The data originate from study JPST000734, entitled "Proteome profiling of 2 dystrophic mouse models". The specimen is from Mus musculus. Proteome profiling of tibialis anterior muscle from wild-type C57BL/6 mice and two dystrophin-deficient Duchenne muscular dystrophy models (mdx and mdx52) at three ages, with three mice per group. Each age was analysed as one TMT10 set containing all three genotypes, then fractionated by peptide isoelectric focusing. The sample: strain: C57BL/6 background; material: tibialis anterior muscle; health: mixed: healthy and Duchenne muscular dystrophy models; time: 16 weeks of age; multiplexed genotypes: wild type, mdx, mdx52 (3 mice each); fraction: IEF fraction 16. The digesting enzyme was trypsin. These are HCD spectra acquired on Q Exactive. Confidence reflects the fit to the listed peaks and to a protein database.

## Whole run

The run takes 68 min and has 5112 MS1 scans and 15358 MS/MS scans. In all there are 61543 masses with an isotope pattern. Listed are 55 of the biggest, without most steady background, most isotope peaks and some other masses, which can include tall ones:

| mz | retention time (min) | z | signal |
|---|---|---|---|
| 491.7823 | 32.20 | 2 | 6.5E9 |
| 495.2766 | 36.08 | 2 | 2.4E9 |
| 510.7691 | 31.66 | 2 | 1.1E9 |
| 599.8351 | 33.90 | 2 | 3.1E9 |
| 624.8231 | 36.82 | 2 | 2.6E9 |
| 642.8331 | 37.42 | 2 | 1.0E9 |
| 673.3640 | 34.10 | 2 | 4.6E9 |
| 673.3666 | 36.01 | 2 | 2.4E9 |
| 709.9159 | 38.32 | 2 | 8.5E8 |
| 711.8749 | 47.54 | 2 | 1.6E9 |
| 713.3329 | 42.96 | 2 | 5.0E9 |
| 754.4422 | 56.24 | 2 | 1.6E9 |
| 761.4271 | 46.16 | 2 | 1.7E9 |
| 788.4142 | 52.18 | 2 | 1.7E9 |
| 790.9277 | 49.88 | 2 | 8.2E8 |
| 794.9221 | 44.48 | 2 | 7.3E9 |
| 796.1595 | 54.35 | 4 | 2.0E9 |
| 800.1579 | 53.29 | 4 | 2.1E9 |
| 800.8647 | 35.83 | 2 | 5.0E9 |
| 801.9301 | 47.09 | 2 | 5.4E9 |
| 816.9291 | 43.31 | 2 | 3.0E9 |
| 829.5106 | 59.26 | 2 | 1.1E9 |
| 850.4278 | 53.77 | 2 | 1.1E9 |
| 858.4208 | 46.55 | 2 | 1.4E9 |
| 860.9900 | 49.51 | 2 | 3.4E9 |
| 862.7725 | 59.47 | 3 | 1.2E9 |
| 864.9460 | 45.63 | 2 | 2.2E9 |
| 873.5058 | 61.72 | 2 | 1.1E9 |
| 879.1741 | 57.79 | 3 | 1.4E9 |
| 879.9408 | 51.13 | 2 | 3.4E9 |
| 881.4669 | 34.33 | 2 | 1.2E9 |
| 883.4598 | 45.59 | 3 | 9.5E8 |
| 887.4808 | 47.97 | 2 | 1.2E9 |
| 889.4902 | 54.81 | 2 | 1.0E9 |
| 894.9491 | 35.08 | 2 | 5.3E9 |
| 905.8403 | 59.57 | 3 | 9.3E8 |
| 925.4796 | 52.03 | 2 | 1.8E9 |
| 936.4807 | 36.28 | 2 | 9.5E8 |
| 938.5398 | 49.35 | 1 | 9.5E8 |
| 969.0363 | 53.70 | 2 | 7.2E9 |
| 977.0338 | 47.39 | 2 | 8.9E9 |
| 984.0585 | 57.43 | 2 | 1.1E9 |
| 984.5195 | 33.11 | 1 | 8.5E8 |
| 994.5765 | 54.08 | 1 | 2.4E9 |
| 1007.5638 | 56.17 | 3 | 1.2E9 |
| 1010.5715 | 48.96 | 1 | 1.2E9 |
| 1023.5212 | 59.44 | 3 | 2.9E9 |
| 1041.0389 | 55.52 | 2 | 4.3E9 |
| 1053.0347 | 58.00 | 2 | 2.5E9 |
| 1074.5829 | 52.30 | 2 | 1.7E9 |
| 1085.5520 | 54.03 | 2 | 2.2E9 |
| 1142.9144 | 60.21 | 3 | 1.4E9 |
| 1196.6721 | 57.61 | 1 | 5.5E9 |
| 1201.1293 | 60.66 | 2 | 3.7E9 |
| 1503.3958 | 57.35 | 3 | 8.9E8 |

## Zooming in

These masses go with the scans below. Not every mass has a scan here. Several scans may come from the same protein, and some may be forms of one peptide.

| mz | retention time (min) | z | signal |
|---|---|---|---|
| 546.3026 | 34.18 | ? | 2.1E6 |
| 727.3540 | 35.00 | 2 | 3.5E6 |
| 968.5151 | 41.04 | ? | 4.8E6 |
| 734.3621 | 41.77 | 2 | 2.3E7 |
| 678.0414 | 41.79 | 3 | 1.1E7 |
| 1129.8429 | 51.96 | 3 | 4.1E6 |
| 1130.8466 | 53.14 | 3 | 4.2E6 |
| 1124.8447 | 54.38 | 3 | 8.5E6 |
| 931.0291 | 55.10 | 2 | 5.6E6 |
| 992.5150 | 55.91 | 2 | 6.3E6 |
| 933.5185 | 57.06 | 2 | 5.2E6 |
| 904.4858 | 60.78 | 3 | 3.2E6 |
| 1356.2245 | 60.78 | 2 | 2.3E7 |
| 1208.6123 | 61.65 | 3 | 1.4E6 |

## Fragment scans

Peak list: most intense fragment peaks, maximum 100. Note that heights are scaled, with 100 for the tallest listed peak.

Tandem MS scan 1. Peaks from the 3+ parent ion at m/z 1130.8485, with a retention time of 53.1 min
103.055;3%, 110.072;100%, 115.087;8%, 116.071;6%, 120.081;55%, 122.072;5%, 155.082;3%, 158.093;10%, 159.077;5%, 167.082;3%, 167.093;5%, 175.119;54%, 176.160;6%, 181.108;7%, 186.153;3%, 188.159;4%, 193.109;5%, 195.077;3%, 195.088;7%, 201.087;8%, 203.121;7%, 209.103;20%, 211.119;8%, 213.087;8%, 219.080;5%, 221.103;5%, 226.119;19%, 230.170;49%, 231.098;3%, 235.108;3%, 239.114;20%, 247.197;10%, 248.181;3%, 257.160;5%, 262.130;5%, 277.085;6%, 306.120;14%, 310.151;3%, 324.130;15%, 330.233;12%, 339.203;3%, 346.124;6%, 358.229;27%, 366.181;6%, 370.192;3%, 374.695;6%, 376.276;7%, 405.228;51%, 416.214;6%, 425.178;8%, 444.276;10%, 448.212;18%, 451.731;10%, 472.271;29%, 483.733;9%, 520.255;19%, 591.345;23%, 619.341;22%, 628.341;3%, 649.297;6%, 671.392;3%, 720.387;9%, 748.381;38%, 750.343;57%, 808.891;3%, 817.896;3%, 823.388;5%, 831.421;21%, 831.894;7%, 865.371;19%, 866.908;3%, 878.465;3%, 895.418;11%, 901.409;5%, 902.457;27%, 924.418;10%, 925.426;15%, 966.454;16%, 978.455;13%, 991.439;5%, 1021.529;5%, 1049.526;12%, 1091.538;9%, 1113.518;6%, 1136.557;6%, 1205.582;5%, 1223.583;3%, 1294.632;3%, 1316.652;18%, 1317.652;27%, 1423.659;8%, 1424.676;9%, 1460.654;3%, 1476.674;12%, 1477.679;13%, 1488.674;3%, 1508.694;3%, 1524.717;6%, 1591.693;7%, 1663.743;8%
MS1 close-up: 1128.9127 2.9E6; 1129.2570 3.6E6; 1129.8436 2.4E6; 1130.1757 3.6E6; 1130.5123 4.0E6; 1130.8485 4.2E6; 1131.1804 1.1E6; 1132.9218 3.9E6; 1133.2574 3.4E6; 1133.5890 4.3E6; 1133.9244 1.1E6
Annotated peaks: 110.072 (imm H); 120.081 (imm F); 158.093 (y1-17); 159.077 (SA internal); 175.119 (y1); 181.108 (HA-28 internal); 201.087 (AE internal); 209.103 (HA internal); 211.119 (TH-28 internal); 213.087 (ET-18 internal); 219.080 (M(ox)A internal); 221.103 (TH-18 internal); 226.119 (PQ internal); 230.170 (cleaved tag); 231.098 (ET internal); 235.108 (FS internal); 239.114 (TH internal); 257.160 (y2-17); 277.085 (EM(ox) internal); 310.151 (THA internal); 324.130 (HAD internal); 330.233 (a1); 339.203 (PQL internal); 346.124 (DTE internal); 358.229 (b1); 405.228 (y3); 425.178 (THAD internal); 444.276 (a2); 472.271 (b2); 520.255 (y4); 591.345 (a3); 619.341 (b3); 649.297 (y5); 720.387 (a4); 748.381 (b4); 750.343 (y6); 831.421 (b5-64); 865.371 (y7); 895.418 (b5); 902.457 (b6-64); 966.454 (b6); 978.455 (y8); 1049.526 (b7-64); 1091.538 (y9); 1113.518 (b7); 1136.557 (b8-64); 1223.583 (b9-64); 1294.632 (b10-64); 1316.652 (y11); 1317.652 (y11 isotope); 1423.659 (b11-64); 1476.674 (y12); 1477.679 (y12 isotope); 1524.717 (b12-64)
First choice: (tmt)-QNFEM(ox)AFSSAETHADC(cam)PQLLDTEDMVR selected as M+3 - 99%
Protein: Smoothelin (Smtn, A0AAQ4VMU7)

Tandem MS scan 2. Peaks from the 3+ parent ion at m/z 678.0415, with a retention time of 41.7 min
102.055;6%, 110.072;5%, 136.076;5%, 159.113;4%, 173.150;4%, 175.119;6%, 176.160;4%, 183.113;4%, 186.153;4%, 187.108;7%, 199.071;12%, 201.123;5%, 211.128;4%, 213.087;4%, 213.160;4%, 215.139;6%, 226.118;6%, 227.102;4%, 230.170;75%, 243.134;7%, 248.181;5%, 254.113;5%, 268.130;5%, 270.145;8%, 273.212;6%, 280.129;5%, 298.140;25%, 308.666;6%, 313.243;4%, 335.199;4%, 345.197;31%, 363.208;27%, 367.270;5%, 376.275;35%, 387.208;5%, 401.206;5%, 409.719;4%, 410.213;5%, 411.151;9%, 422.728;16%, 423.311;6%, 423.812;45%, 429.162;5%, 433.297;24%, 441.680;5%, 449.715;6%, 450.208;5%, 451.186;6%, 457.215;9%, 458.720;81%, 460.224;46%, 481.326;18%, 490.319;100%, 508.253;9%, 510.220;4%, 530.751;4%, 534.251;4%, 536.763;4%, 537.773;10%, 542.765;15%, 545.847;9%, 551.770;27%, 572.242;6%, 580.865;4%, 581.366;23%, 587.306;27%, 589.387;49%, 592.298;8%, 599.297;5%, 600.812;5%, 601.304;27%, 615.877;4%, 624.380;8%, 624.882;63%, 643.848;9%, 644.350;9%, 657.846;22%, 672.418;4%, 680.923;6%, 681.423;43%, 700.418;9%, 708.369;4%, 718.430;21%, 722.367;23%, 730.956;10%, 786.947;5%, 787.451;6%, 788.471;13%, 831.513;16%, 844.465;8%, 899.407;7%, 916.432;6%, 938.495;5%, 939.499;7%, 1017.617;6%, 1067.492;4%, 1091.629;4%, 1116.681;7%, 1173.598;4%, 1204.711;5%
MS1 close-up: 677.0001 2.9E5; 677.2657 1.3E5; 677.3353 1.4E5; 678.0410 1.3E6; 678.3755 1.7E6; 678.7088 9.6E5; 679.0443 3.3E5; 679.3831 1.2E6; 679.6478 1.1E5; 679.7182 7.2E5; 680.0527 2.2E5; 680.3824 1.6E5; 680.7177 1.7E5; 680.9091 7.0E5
Annotated peaks: 102.055 (imm E); 159.113 (VS-28 internal); 187.108 (VS internal); 213.160 (VL internal); 215.139 (LE-28 internal); 230.170 (cleaved tag); 243.134 (LE internal); 308.666 (b3^2); 345.197 (b1); 376.275 (y1); 401.206 (b5^2); 433.297 (y2); 449.715 (b6-18^2); 450.208 (b6-17^2); 457.215 (DRGQ internal); 458.720 (b6^2); 460.224 (b2); 490.319 (y3); 508.253 (b7^2); 542.765 (b8-18^2); 551.770 (b8^2); 589.387 (y4); 592.298 (b9-18^2); 599.297 (b3-17); 601.304 (b9^2); 657.846 (b10^2); 700.418 (y5-18); 718.430 (y5); 722.367 (b11^2); 786.947 (y13^2); 787.451 (y13^2 isotope); 831.513 (y6); 844.465 (y14^2); 899.407 (b6-17); 916.432 (b6); 1017.617 (y8); 1116.681 (y9)
First choice: (tmt)-DDRGQDVSVLEVGGK(tmt) - 99%
Protein: Myomesin 2 (Myom2, Q14BI5)

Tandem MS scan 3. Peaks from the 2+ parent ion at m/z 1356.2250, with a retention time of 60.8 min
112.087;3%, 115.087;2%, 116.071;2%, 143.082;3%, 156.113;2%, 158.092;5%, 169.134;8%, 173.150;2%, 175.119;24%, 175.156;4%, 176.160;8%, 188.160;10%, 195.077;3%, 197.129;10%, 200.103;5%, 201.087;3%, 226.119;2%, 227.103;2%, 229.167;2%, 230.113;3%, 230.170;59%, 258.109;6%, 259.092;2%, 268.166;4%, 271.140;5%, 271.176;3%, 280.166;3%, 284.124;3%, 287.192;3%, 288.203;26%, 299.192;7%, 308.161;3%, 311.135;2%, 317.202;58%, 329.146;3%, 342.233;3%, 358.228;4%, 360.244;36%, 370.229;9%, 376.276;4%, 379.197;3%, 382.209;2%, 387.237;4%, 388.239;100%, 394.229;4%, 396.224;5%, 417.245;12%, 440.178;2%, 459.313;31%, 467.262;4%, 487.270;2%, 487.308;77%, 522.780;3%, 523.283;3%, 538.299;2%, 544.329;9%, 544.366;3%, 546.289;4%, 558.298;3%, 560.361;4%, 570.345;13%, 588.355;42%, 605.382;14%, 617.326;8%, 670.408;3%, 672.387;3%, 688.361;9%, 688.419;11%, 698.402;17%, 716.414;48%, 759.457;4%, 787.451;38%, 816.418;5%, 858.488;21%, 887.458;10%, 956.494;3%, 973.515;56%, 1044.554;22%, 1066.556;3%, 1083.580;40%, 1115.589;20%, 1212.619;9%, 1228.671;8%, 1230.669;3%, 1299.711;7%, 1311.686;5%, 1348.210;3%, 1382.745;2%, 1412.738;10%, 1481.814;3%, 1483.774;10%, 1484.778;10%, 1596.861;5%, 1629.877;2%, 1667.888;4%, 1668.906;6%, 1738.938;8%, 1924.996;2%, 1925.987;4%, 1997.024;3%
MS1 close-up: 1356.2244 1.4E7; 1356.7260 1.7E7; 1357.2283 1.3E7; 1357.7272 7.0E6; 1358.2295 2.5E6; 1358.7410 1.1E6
Annotated peaks: 112.087 (imm R-17); 115.087 (AA-28 internal); 143.082 (AA internal); 158.092 (y1-17); 169.134 (PV-28 internal); 175.119 (y1); 197.129 (PV internal); 200.103 (QA internal); 201.087 (AE internal); 227.103 (EP internal); 230.113 (TQ internal); 230.170 (cleaved tag); 258.109 (AAD internal); 259.092 (EE internal); 268.166 (PVA internal); 271.140 (QAA internal); 271.176 (y2-17); 288.203 (y2); 317.202 (b1); 329.146 (AADA internal); 360.244 (a2); 370.229 (b2-18); 388.239 (b2); 396.224 (PVAQ internal); 417.245 (y3); 459.313 (a3); 467.262 (PVAQA internal); 487.308 (b3); 538.299 (PVAQAA internal); 546.289 (y4); 560.361 (a4); 570.345 (b4-18); 588.355 (b4); 617.326 (y5); 688.361 (y6); 688.419 (a5); 698.402 (b5-18); 716.414 (b5); 759.457 (a6); 787.451 (b6); 816.418 (y7); 858.488 (b7); 887.458 (y8); 956.494 (b8-17); 973.515 (b8); 1044.554 (b9); 1066.556 (y10-17); 1083.580 (y10); 1115.589 (b10); 1212.619 (y11); 1228.671 (b11); 1299.711 (b12); 1311.686 (y12); 1382.745 (b13-18); 1412.738 (y13); 1481.814 (b14-18); 1483.774 (y14); 1484.778 (y14 isotope); 1596.861 (y15); 1667.888 (y16); 1738.938 (y17); 1924.996 (y19)
First choice: (tmt)-SAVTQAADAALATVEPVAQAAEELR - 99%
Protein: Smoothelin (Smtn, A0AAQ4VMU7)

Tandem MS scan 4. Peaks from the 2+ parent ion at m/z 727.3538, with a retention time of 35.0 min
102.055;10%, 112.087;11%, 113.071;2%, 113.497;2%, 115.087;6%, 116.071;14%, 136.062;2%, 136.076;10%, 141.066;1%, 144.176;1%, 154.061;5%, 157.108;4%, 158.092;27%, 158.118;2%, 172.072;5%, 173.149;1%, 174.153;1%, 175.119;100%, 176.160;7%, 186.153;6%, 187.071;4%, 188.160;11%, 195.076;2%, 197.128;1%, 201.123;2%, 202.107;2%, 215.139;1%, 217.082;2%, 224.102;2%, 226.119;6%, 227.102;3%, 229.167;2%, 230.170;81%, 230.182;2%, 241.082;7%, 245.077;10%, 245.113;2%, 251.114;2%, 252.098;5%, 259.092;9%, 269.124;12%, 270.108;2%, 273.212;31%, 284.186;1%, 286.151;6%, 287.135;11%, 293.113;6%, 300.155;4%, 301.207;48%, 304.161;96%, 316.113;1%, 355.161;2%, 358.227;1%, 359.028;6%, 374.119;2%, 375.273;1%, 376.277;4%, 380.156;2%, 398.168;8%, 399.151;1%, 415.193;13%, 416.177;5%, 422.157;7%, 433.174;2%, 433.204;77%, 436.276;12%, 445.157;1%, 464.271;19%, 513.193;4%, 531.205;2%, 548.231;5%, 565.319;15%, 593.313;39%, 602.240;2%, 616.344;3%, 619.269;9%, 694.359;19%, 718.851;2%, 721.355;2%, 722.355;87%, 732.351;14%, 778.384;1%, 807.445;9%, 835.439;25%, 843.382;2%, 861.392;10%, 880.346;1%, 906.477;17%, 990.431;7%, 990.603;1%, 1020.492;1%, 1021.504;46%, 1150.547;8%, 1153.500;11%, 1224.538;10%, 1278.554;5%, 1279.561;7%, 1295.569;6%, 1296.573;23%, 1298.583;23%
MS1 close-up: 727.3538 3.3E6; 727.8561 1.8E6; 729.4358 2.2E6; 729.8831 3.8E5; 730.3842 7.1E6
Annotated peaks: 102.055 (imm E); 112.087 (imm R-17); 136.076 (imm Y); 157.108 (y1-18); 158.092 (y1-17); 175.119 (y1); 187.071 (AD internal); 217.082 (DE-28 internal); 230.170 (cleaved tag); 241.082 (EE-18 internal); 245.077 (DE internal); 259.092 (EE internal); 273.212 (a1); 286.151 (y2-18); 287.135 (y2-17); 293.113 (YE internal); 300.155 (IAD internal); 301.207 (b1); 304.161 (y2); 316.113 (ADE internal); 374.119 (DEE internal); 415.193 (y3-18); 416.177 (y3-17); 422.157 (YEE internal); 433.204 (y3); 436.276 (a2); 445.157 (ADEE internal); 464.271 (b2); 531.205 (y4-17); 548.231 (y4); 565.319 (a3); 593.313 (b3); 602.240 (y5-17); 619.269 (y5); 694.359 (a4); 722.355 (b4); 732.351 (y6); 807.445 (a5); 835.439 (b5); 843.382 (y7-18); 861.392 (y7); 906.477 (b6); 990.431 (y8); 1021.504 (b7); 1150.547 (b8); 1153.500 (y9)
First choice: (tmt)-AYEEIADEER - 99%
Protein: Myomesin 2 (Myom2, Q14BI5)

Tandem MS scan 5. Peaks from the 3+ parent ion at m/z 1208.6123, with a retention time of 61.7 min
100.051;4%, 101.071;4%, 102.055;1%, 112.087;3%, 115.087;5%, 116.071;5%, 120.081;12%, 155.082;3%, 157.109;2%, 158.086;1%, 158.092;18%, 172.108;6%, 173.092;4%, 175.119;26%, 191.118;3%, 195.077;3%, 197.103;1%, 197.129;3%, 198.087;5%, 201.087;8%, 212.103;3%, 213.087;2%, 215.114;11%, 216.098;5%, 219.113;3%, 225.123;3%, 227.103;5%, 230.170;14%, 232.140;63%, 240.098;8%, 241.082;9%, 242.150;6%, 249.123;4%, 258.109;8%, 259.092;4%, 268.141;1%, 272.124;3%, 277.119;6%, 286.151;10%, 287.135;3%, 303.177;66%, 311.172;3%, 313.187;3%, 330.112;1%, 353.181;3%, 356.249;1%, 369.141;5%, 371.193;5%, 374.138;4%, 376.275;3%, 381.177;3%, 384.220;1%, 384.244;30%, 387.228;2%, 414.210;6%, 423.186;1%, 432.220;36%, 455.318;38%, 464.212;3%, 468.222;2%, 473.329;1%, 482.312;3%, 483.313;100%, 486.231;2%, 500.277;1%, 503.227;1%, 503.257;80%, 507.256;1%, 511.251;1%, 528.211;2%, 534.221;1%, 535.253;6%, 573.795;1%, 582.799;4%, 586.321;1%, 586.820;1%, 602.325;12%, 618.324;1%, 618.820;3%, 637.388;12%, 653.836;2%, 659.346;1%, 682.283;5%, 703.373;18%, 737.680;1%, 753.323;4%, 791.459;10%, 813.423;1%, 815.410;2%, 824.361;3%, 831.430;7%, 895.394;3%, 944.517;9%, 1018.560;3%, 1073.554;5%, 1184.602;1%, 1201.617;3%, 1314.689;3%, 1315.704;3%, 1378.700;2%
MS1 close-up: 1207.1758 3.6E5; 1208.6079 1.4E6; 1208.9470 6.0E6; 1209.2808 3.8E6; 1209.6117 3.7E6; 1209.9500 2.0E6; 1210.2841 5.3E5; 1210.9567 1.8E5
Annotated peaks: 101.071 (imm Q); 102.055 (imm E); 112.087 (imm R-17); 120.081 (imm F); 155.082 (PG internal); 157.109 (y1-18); 158.092 (y1-17); 173.092 (AE-28 internal); 175.119 (y1); 191.118 (AF-28 internal); 197.129 (VP internal); 198.087 (SQ-18 internal); 201.087 (AE internal); 212.103 (GPG internal); 215.114 (y2-17); 216.098 (SQ internal); 219.113 (AF internal); 227.103 (PE internal); 230.170 (cleaved tag); 232.140 (y2); 240.098 (EQ-18 internal); 241.082 (EE-18 internal); 242.150 (QL internal); 249.123 (FE-28 internal); 258.109 (EQ internal); 259.092 (EE internal); 272.124 (AEA internal); 277.119 (FE internal); 286.151 (y3-17); 287.135 (SQA internal); 303.177 (y3); 311.172 (GVPG internal); 313.187 (QAL internal); 353.181 (EQL-18 internal); 356.249 (a2); 371.193 (EQL internal); 374.138 (PEM(ox) internal); 381.177 (PGPE internal); 384.244 (b2); 414.210 (y4-18); 432.220 (y4); 455.318 (a3); 483.313 (b3); 486.231 (y5-17); 503.257 (y5); 528.211 (PGPEM(ox) internal); 534.221 (FEEQ internal); 535.253 (PGPGPE internal); 602.325 (y6); 637.388 (b5); 703.373 (y7); 791.459 (b7); 813.423 (y8-18); 831.430 (y8); 944.517 (y9); 1073.554 (y10); 1201.617 (y11); 1314.689 (y12); 1315.704 (y12 isotope)
First choice: (tmt)-PGVPGPGPEM(ox)AAAFEEQLSQALQELQTVAEAGR - 99%
Protein: Smoothelin (Smtn, A0AAQ4VMU7)

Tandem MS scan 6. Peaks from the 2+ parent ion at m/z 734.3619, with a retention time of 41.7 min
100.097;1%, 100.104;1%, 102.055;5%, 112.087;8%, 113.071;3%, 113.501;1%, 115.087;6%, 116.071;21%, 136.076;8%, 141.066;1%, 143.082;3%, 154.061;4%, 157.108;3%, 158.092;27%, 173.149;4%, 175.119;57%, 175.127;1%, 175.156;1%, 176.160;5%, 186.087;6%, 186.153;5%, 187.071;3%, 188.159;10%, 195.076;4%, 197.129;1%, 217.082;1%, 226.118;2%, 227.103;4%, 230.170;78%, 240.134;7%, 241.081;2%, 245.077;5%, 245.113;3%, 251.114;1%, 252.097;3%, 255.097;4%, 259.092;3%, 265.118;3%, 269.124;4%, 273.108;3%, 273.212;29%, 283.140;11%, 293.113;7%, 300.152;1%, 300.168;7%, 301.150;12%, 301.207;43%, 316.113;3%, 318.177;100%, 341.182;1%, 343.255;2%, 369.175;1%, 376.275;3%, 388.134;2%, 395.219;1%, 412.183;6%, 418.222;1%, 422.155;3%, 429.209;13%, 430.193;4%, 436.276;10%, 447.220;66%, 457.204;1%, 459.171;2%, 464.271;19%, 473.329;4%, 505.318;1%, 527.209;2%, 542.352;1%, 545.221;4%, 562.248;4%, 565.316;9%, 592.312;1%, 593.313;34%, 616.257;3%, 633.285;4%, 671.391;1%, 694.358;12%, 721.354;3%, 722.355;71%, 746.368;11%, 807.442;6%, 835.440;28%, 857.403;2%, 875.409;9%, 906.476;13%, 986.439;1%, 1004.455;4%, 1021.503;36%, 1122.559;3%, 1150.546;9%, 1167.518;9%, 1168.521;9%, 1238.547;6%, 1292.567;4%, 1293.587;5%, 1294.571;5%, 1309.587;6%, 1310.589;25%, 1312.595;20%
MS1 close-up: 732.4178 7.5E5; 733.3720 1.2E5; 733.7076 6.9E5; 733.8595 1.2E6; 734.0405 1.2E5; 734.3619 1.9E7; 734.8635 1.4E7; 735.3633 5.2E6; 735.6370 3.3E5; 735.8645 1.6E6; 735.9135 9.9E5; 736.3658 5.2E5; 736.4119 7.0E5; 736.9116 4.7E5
Compared with scan 4, this peptide measures about 14.02 Da heavier. The peaks in common include that scan's b2, b3, b4, b5, b6, b7, b8 and y1. Moved by the same mass: that scan's y2 to 318.177, y3 to 447.220, y4 to 562.248, y5 to 633.285, y6 to 746.368.
Annotated peaks: 102.055 (imm E); 112.087 (imm R-17); 136.076 (imm Y); 157.108 (y1-18); 158.092 (y1-17); 175.119 (y1); 187.071 (AD internal); 217.082 (DE-28 internal); 230.170 (cleaved tag); 241.081 (EE-18 internal); 245.077 (DE internal); 245.113 (EE(me)-28 internal); 255.097 (EE(me)-18 internal); 259.092 (EE internal); 265.118 (YE-28 internal); 273.108 (EE(me) internal); 273.212 (a1); 293.113 (YE internal); 300.168 (y2-18); 301.150 (y2-17); 301.207 (b1); 316.113 (ADE internal); 318.177 (y2); 388.134 (DEE(me) internal); 422.155 (YEE internal); 429.209 (y3-18); 430.193 (y3-17); 436.276 (a2); 447.220 (y3); 459.171 (ADEE(me) internal); 464.271 (b2); 545.221 (y4-17); 562.248 (y4); 565.316 (a3); 593.313 (b3); 616.257 (y5-17); 633.285 (y5); 694.358 (a4); 722.355 (b4); 746.368 (y6); 807.442 (a5); 835.440 (b5); 857.403 (y7-18); 875.409 (y7); 906.476 (b6); 986.439 (y8-18); 1004.455 (y8); 1021.503 (b7); 1122.559 (a8); 1150.546 (b8); 1167.518 (y9); 1168.521 (y9 isotope)
First choice: (tmt)-AYEEIADEE(me)R - 90%
Protein: Myomesin 2 (Myom2, Q14BI5)

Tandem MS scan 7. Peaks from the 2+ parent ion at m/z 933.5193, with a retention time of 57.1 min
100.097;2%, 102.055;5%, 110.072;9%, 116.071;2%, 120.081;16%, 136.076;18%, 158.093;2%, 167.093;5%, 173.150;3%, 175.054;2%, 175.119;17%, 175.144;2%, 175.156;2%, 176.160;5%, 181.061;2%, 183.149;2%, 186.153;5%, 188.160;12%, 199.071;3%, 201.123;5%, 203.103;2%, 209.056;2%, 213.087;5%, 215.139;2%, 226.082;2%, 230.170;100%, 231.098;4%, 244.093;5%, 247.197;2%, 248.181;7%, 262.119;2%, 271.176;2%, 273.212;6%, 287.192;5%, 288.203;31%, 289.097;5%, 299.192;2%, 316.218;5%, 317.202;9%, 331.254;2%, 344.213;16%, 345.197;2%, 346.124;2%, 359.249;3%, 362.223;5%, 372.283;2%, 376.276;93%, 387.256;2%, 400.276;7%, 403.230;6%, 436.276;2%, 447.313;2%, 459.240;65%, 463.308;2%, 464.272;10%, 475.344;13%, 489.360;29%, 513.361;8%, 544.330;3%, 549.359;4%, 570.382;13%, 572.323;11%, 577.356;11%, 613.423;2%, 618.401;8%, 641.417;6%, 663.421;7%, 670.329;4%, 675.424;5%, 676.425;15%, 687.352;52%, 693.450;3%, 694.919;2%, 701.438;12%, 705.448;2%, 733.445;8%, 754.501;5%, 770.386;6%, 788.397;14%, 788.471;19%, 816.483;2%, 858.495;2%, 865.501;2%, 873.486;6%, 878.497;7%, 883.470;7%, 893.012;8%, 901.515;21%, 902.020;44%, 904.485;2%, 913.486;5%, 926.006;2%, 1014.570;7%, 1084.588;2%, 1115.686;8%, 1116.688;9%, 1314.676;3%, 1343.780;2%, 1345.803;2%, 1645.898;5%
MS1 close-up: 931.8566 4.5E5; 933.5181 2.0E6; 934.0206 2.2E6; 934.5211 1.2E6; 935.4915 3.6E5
Annotated peaks: 102.055 (imm E); 230.170 (cleaved tag); 316.218 (a1); 344.213 (b1); 359.249 (y1-17); 376.276 (y1); 459.240 (b2); 489.360 (y2); 544.330 (a3); 572.323 (b3); 618.401 (y3); 670.329 (b4-17); 687.352 (b4); 701.438 (y4-64); 770.386 (b5-18); 788.397 (b5); 788.471 (y5-64); 883.470 (b6-18); 901.515 (parent-64^2); 902.020 (parent-64^2 isotope); 1014.570 (b7); 1115.686 (y8-64); 1116.688 (y8-64 isotope)
First choice: (tmt)-NDLDTLLSM(ox)EIK(tmt) - 99%
Protein: Engulfment and cell motility protein 1 (Elmo1, Q8BPU7)

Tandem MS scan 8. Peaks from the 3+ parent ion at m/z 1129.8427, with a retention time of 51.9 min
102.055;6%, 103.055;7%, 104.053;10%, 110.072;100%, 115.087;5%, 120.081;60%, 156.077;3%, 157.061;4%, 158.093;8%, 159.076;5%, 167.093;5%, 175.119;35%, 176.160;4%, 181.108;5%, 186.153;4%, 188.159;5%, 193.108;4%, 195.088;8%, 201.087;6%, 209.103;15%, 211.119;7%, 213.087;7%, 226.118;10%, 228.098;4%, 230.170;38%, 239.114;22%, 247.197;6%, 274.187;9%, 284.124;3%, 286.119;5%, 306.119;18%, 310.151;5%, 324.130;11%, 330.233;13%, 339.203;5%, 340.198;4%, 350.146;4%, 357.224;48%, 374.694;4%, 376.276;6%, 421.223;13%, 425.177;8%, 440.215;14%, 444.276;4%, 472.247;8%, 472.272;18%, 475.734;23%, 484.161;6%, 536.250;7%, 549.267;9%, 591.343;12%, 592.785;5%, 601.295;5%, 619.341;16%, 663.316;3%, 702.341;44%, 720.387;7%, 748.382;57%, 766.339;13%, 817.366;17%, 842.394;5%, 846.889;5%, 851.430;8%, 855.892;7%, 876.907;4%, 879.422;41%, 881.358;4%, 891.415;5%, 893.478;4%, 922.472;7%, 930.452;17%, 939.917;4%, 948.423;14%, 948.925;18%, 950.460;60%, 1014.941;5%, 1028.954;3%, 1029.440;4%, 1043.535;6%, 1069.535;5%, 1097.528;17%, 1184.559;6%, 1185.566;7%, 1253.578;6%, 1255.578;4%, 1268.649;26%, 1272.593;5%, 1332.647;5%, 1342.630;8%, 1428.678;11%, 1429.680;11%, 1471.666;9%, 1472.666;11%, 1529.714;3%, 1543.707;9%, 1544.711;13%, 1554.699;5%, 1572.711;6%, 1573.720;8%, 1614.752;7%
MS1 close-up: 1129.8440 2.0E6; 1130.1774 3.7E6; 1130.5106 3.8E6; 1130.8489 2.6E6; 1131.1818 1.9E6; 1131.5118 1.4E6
Annotated peaks: 102.055 (imm E); 104.053 (imm M); 110.072 (imm H); 120.081 (imm F); 158.093 (y1-17); 159.076 (SA internal); 175.119 (y1); 181.108 (HA-28 internal); 201.087 (AE internal); 209.103 (HA internal); 211.119 (TH-28 internal); 226.118 (PQ internal); 230.170 (cleaved tag); 239.114 (TH internal); 274.187 (y2); 310.151 (THA internal); 324.130 (HAD internal); 330.233 (a1); 339.203 (PQL internal); 357.224 (y3-64); 421.223 (y3); 425.177 (THAD internal); 444.276 (a2); 472.272 (b2); 484.161 (HADC(cam) internal); 536.250 (y4); 591.343 (a3); 601.295 (y5-64); 619.341 (b3); 702.341 (y6-64); 720.387 (a4); 748.382 (b4); 766.339 (y6); 817.366 (y7-64); 851.430 (a5); 879.422 (b5); 881.358 (y7); 930.452 (y8-64); 939.917 (b15-17^2); 948.423 (b15^2); 948.925 (b15^2 isotope); 950.460 (b6); 1014.941 (y17-17^2); 1043.535 (y9-64); 1069.535 (a7); 1097.528 (b7); 1184.559 (b8); 1185.566 (b8 isotope); 1253.578 (b9-18); 1268.649 (y11-64); 1332.647 (y11); 1342.630 (b10); 1428.678 (y12-64); 1429.680 (y12-64 isotope); 1471.666 (b11); 1472.666 (b11 isotope); 1543.707 (y13-64); 1544.711 (y13-64 isotope); 1554.699 (b12-18); 1572.711 (b12); 1573.720 (b12 isotope); 1614.752 (y14-64)
First choice: (tmt)-QNFEMAFSSAETHADC(cam)PQLLDTEDM(ox)VR - 99%
Protein: Smoothelin (Smtn, A0AAQ4VMU7)

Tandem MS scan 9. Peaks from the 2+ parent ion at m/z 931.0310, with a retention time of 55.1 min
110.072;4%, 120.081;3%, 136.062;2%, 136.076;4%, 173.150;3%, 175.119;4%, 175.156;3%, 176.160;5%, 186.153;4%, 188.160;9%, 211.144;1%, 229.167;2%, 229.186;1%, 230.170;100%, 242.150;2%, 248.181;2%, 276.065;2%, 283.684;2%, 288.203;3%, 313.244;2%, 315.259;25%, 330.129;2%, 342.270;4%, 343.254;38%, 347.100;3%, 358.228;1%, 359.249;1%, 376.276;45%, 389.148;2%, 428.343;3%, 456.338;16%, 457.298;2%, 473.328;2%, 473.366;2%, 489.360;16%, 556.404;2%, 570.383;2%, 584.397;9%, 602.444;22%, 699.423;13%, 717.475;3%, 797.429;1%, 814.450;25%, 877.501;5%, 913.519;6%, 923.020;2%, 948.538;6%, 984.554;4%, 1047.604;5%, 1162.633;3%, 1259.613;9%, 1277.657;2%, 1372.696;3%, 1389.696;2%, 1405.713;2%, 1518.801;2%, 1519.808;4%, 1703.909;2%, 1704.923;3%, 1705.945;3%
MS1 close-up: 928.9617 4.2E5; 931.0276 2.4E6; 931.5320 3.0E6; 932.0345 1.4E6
Annotated peaks: 230.170 (cleaved tag); 242.150 (LQ internal); 276.065 (C(cam)D internal); 315.259 (a1); 330.129 (DDV internal); 343.254 (b1); 347.100 (AC(cam)D internal); 359.249 (y1-17); 376.276 (y1); 389.148 (C(cam)DI internal); 428.343 (a2); 456.338 (b2); 489.360 (y2); 556.404 (a3); 584.397 (b3); 602.444 (y3); 699.423 (b4); 717.475 (y4); 797.429 (b5-17); 814.450 (b5); 877.501 (y5); 913.519 (b6); 948.538 (y6); 984.554 (b7); 1047.604 (y7); 1162.633 (y8); 1259.613 (b9); 1277.657 (y9); 1372.696 (b10); 1405.713 (y10); 1518.801 (y11); 1519.808 (y11 isotope)
First choice: (tmt)-ILQDDVAC(cam)DIIK(tmt) - 99%
Protein: KRR1 small subunit processome component homolog (Krr1, Q8BGA5)

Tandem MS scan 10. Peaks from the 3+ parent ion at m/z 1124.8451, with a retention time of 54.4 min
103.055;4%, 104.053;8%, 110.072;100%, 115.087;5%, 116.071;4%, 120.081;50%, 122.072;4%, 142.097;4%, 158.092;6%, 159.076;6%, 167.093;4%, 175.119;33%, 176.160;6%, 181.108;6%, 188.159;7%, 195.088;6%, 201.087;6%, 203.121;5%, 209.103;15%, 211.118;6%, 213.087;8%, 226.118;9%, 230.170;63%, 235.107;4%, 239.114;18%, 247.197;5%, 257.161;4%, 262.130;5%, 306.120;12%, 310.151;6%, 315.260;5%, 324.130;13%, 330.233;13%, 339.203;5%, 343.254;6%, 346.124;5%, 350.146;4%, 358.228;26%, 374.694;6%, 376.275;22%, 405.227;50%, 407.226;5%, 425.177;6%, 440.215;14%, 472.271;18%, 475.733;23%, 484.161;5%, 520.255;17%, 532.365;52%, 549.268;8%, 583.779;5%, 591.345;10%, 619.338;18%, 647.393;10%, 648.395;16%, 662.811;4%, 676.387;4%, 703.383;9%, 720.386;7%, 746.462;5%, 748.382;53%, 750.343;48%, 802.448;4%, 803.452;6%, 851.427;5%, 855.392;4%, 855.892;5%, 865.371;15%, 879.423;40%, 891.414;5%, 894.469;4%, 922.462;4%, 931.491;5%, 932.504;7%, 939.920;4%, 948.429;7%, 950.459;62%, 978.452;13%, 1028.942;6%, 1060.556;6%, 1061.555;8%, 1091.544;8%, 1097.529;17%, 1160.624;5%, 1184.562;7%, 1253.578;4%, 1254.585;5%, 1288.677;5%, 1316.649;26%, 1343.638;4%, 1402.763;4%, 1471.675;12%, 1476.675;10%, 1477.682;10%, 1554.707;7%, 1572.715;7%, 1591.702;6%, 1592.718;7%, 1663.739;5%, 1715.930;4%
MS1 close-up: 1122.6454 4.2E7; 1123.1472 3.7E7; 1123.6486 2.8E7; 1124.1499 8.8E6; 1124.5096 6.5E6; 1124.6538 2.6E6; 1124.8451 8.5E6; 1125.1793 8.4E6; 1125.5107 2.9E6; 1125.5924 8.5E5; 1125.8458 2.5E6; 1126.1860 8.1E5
Annotated peaks: 104.053 (imm M); 110.072 (imm H); 120.081 (imm F); 158.092 (y1-17); 159.076 (SA internal); 175.119 (y1); 181.108 (HA-28 internal); 201.087 (AE internal); 209.103 (HA internal); 211.118 (TH-28 internal); 226.118 (PQ internal); 230.170 (cleaved tag); 235.107 (FS internal); 239.114 (TH internal); 257.161 (y2-17); 310.151 (THA internal); 324.130 (HAD internal); 330.233 (a1); 339.203 (PQL internal); 346.124 (DTE internal); 358.228 (b1); 405.227 (y3); 425.177 (THAD internal); 472.271 (b2); 484.161 (HADC(cam) internal); 520.255 (y4); 591.345 (a3); 619.338 (b3); 720.386 (a4); 748.382 (b4); 750.343 (y6); 851.427 (a5); 855.392 (b13^2); 855.892 (b13^2 isotope); 865.371 (y7); 879.423 (b5); 922.462 (a6); 948.429 (b15^2); 950.459 (b6); 978.452 (y8); 1091.544 (y9); 1097.529 (b7); 1184.562 (b8); 1253.578 (b9-18); 1254.585 (b9-18 isotope); 1316.649 (y11); 1471.675 (b11); 1476.675 (y12); 1477.682 (y12 isotope); 1554.707 (b12-18); 1572.715 (b12); 1591.702 (y13); 1592.718 (y13 isotope)
First choice: (tmt)-QNFEMAFSSAETHADC(cam)PQLLDTEDMVR selected as M+1 - 99%
Protein: Smoothelin (Smtn, A0AAQ4VMU7)

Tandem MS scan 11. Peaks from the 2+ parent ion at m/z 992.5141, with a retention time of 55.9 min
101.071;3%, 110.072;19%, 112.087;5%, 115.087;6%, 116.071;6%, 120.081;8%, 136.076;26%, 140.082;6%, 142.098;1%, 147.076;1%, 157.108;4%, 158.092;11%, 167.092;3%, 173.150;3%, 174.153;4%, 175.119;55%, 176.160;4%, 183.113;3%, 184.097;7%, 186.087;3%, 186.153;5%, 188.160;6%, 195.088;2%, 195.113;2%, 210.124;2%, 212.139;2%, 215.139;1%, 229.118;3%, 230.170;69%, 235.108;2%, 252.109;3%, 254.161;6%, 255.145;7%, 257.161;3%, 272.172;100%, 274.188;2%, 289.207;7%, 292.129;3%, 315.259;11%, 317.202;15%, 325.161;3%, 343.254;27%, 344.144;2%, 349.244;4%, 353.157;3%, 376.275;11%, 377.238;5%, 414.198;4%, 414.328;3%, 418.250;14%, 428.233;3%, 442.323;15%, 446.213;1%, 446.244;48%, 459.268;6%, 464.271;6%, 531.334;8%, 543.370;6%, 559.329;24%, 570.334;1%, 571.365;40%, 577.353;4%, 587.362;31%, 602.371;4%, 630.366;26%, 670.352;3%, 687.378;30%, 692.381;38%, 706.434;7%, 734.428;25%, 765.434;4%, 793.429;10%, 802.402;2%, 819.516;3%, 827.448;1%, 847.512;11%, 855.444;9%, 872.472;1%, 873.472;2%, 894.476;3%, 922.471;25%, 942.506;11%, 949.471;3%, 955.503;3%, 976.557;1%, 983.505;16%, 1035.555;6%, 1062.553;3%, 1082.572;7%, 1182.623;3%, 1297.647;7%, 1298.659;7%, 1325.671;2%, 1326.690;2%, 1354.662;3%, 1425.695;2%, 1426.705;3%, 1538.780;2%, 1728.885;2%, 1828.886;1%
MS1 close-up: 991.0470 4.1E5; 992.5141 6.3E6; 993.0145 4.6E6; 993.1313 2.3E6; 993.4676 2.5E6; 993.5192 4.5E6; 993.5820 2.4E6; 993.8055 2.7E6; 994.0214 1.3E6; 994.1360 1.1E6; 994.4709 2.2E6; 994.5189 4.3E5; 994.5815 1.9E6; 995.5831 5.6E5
Annotated peaks: 101.071 (imm Q); 112.087 (imm R-17); 120.081 (imm F); 136.076 (imm Y); 157.108 (y1-18); 158.092 (y1-17); 175.119 (y1); 230.170 (cleaved tag); 257.161 (y2-17); 274.188 (y2); 289.207 (a1); 317.202 (b1); 414.198 (K(succ)GQ internal); 418.250 (a2); 428.233 (b2-18); 446.244 (b2); 459.268 (y4); 531.334 (a3); 559.329 (b3); 602.371 (a4); 630.366 (b4); 670.352 (y5-17); 687.378 (y5); 765.434 (a5); 793.429 (b5); 802.402 (y6); 894.476 (a6); 922.471 (b6); 949.471 (y7); 983.505 (parent-18^2); 1035.555 (b7); 1062.553 (y8); 1182.623 (b8); 1297.647 (b9); 1298.659 (b9 isotope); 1354.662 (y10); 1425.695 (y11); 1426.705 (y11 isotope); 1538.780 (y12)
First choice: (tmt)-SELAYEIFDK(succ)GQVR - 90%
Protein: Myomesin 2 (Myom2, Q14BI5)

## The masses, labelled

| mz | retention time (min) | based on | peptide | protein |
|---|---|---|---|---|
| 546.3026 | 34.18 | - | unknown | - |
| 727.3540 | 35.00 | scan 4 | (tmt)-AYEEIADEER | Myom2 |
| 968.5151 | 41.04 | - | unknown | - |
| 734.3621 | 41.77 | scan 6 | (tmt)-AYEEIADEE(me)R | Myom2 |
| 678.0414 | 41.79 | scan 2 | (tmt)-DDRGQDVSVLEVGGK(tmt) | Myom2 |
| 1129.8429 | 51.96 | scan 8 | (tmt)-QNFEMAFSSAETHADC(cam)PQLLDTEDM(ox)VR | Smtn |
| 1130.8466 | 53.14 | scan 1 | (tmt)-QNFEM(ox)AFSSAETHADC(cam)PQLLDTEDMVR selected as M+3 | Smtn |
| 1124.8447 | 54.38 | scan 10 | (tmt)-QNFEMAFSSAETHADC(cam)PQLLDTEDMVR selected as M+1 | Smtn |
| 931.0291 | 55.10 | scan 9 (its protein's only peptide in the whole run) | (tmt)-ILQDDVAC(cam)DIIK(tmt) | Krr1 (rests on one peptide) |
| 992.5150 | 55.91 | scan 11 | (tmt)-SELAYEIFDK(succ)GQVR | Myom2 |
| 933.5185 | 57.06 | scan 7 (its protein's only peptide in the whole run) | (tmt)-NDLDTLLSM(ox)EIK(tmt) | Elmo1 (rests on one peptide) |
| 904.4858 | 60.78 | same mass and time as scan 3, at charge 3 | (tmt)-SAVTQAADAALATVEPVAQAAEELR | Smtn |
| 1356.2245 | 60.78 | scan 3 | (tmt)-SAVTQAADAALATVEPVAQAAEELR | Smtn |
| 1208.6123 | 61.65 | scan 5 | (tmt)-PGVPGPGPEM(ox)AAAFEEQLSQALQELQTVAEAGR | Smtn |

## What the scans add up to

- Scans 1, 3, 5, 8 and 10: 3 peptides of Smoothelin (Smtn, A0AAQ4VMU7). These scans cover residues 2-59 and 465-491 of its 522 residues.
- Scans 2, 4, 6 and 11: 3 peptides of Myomesin 2 (Myom2, Q14BI5). These scans cover residues 946-955, 1020-1033 and 1204-1218 of its 1463 residues.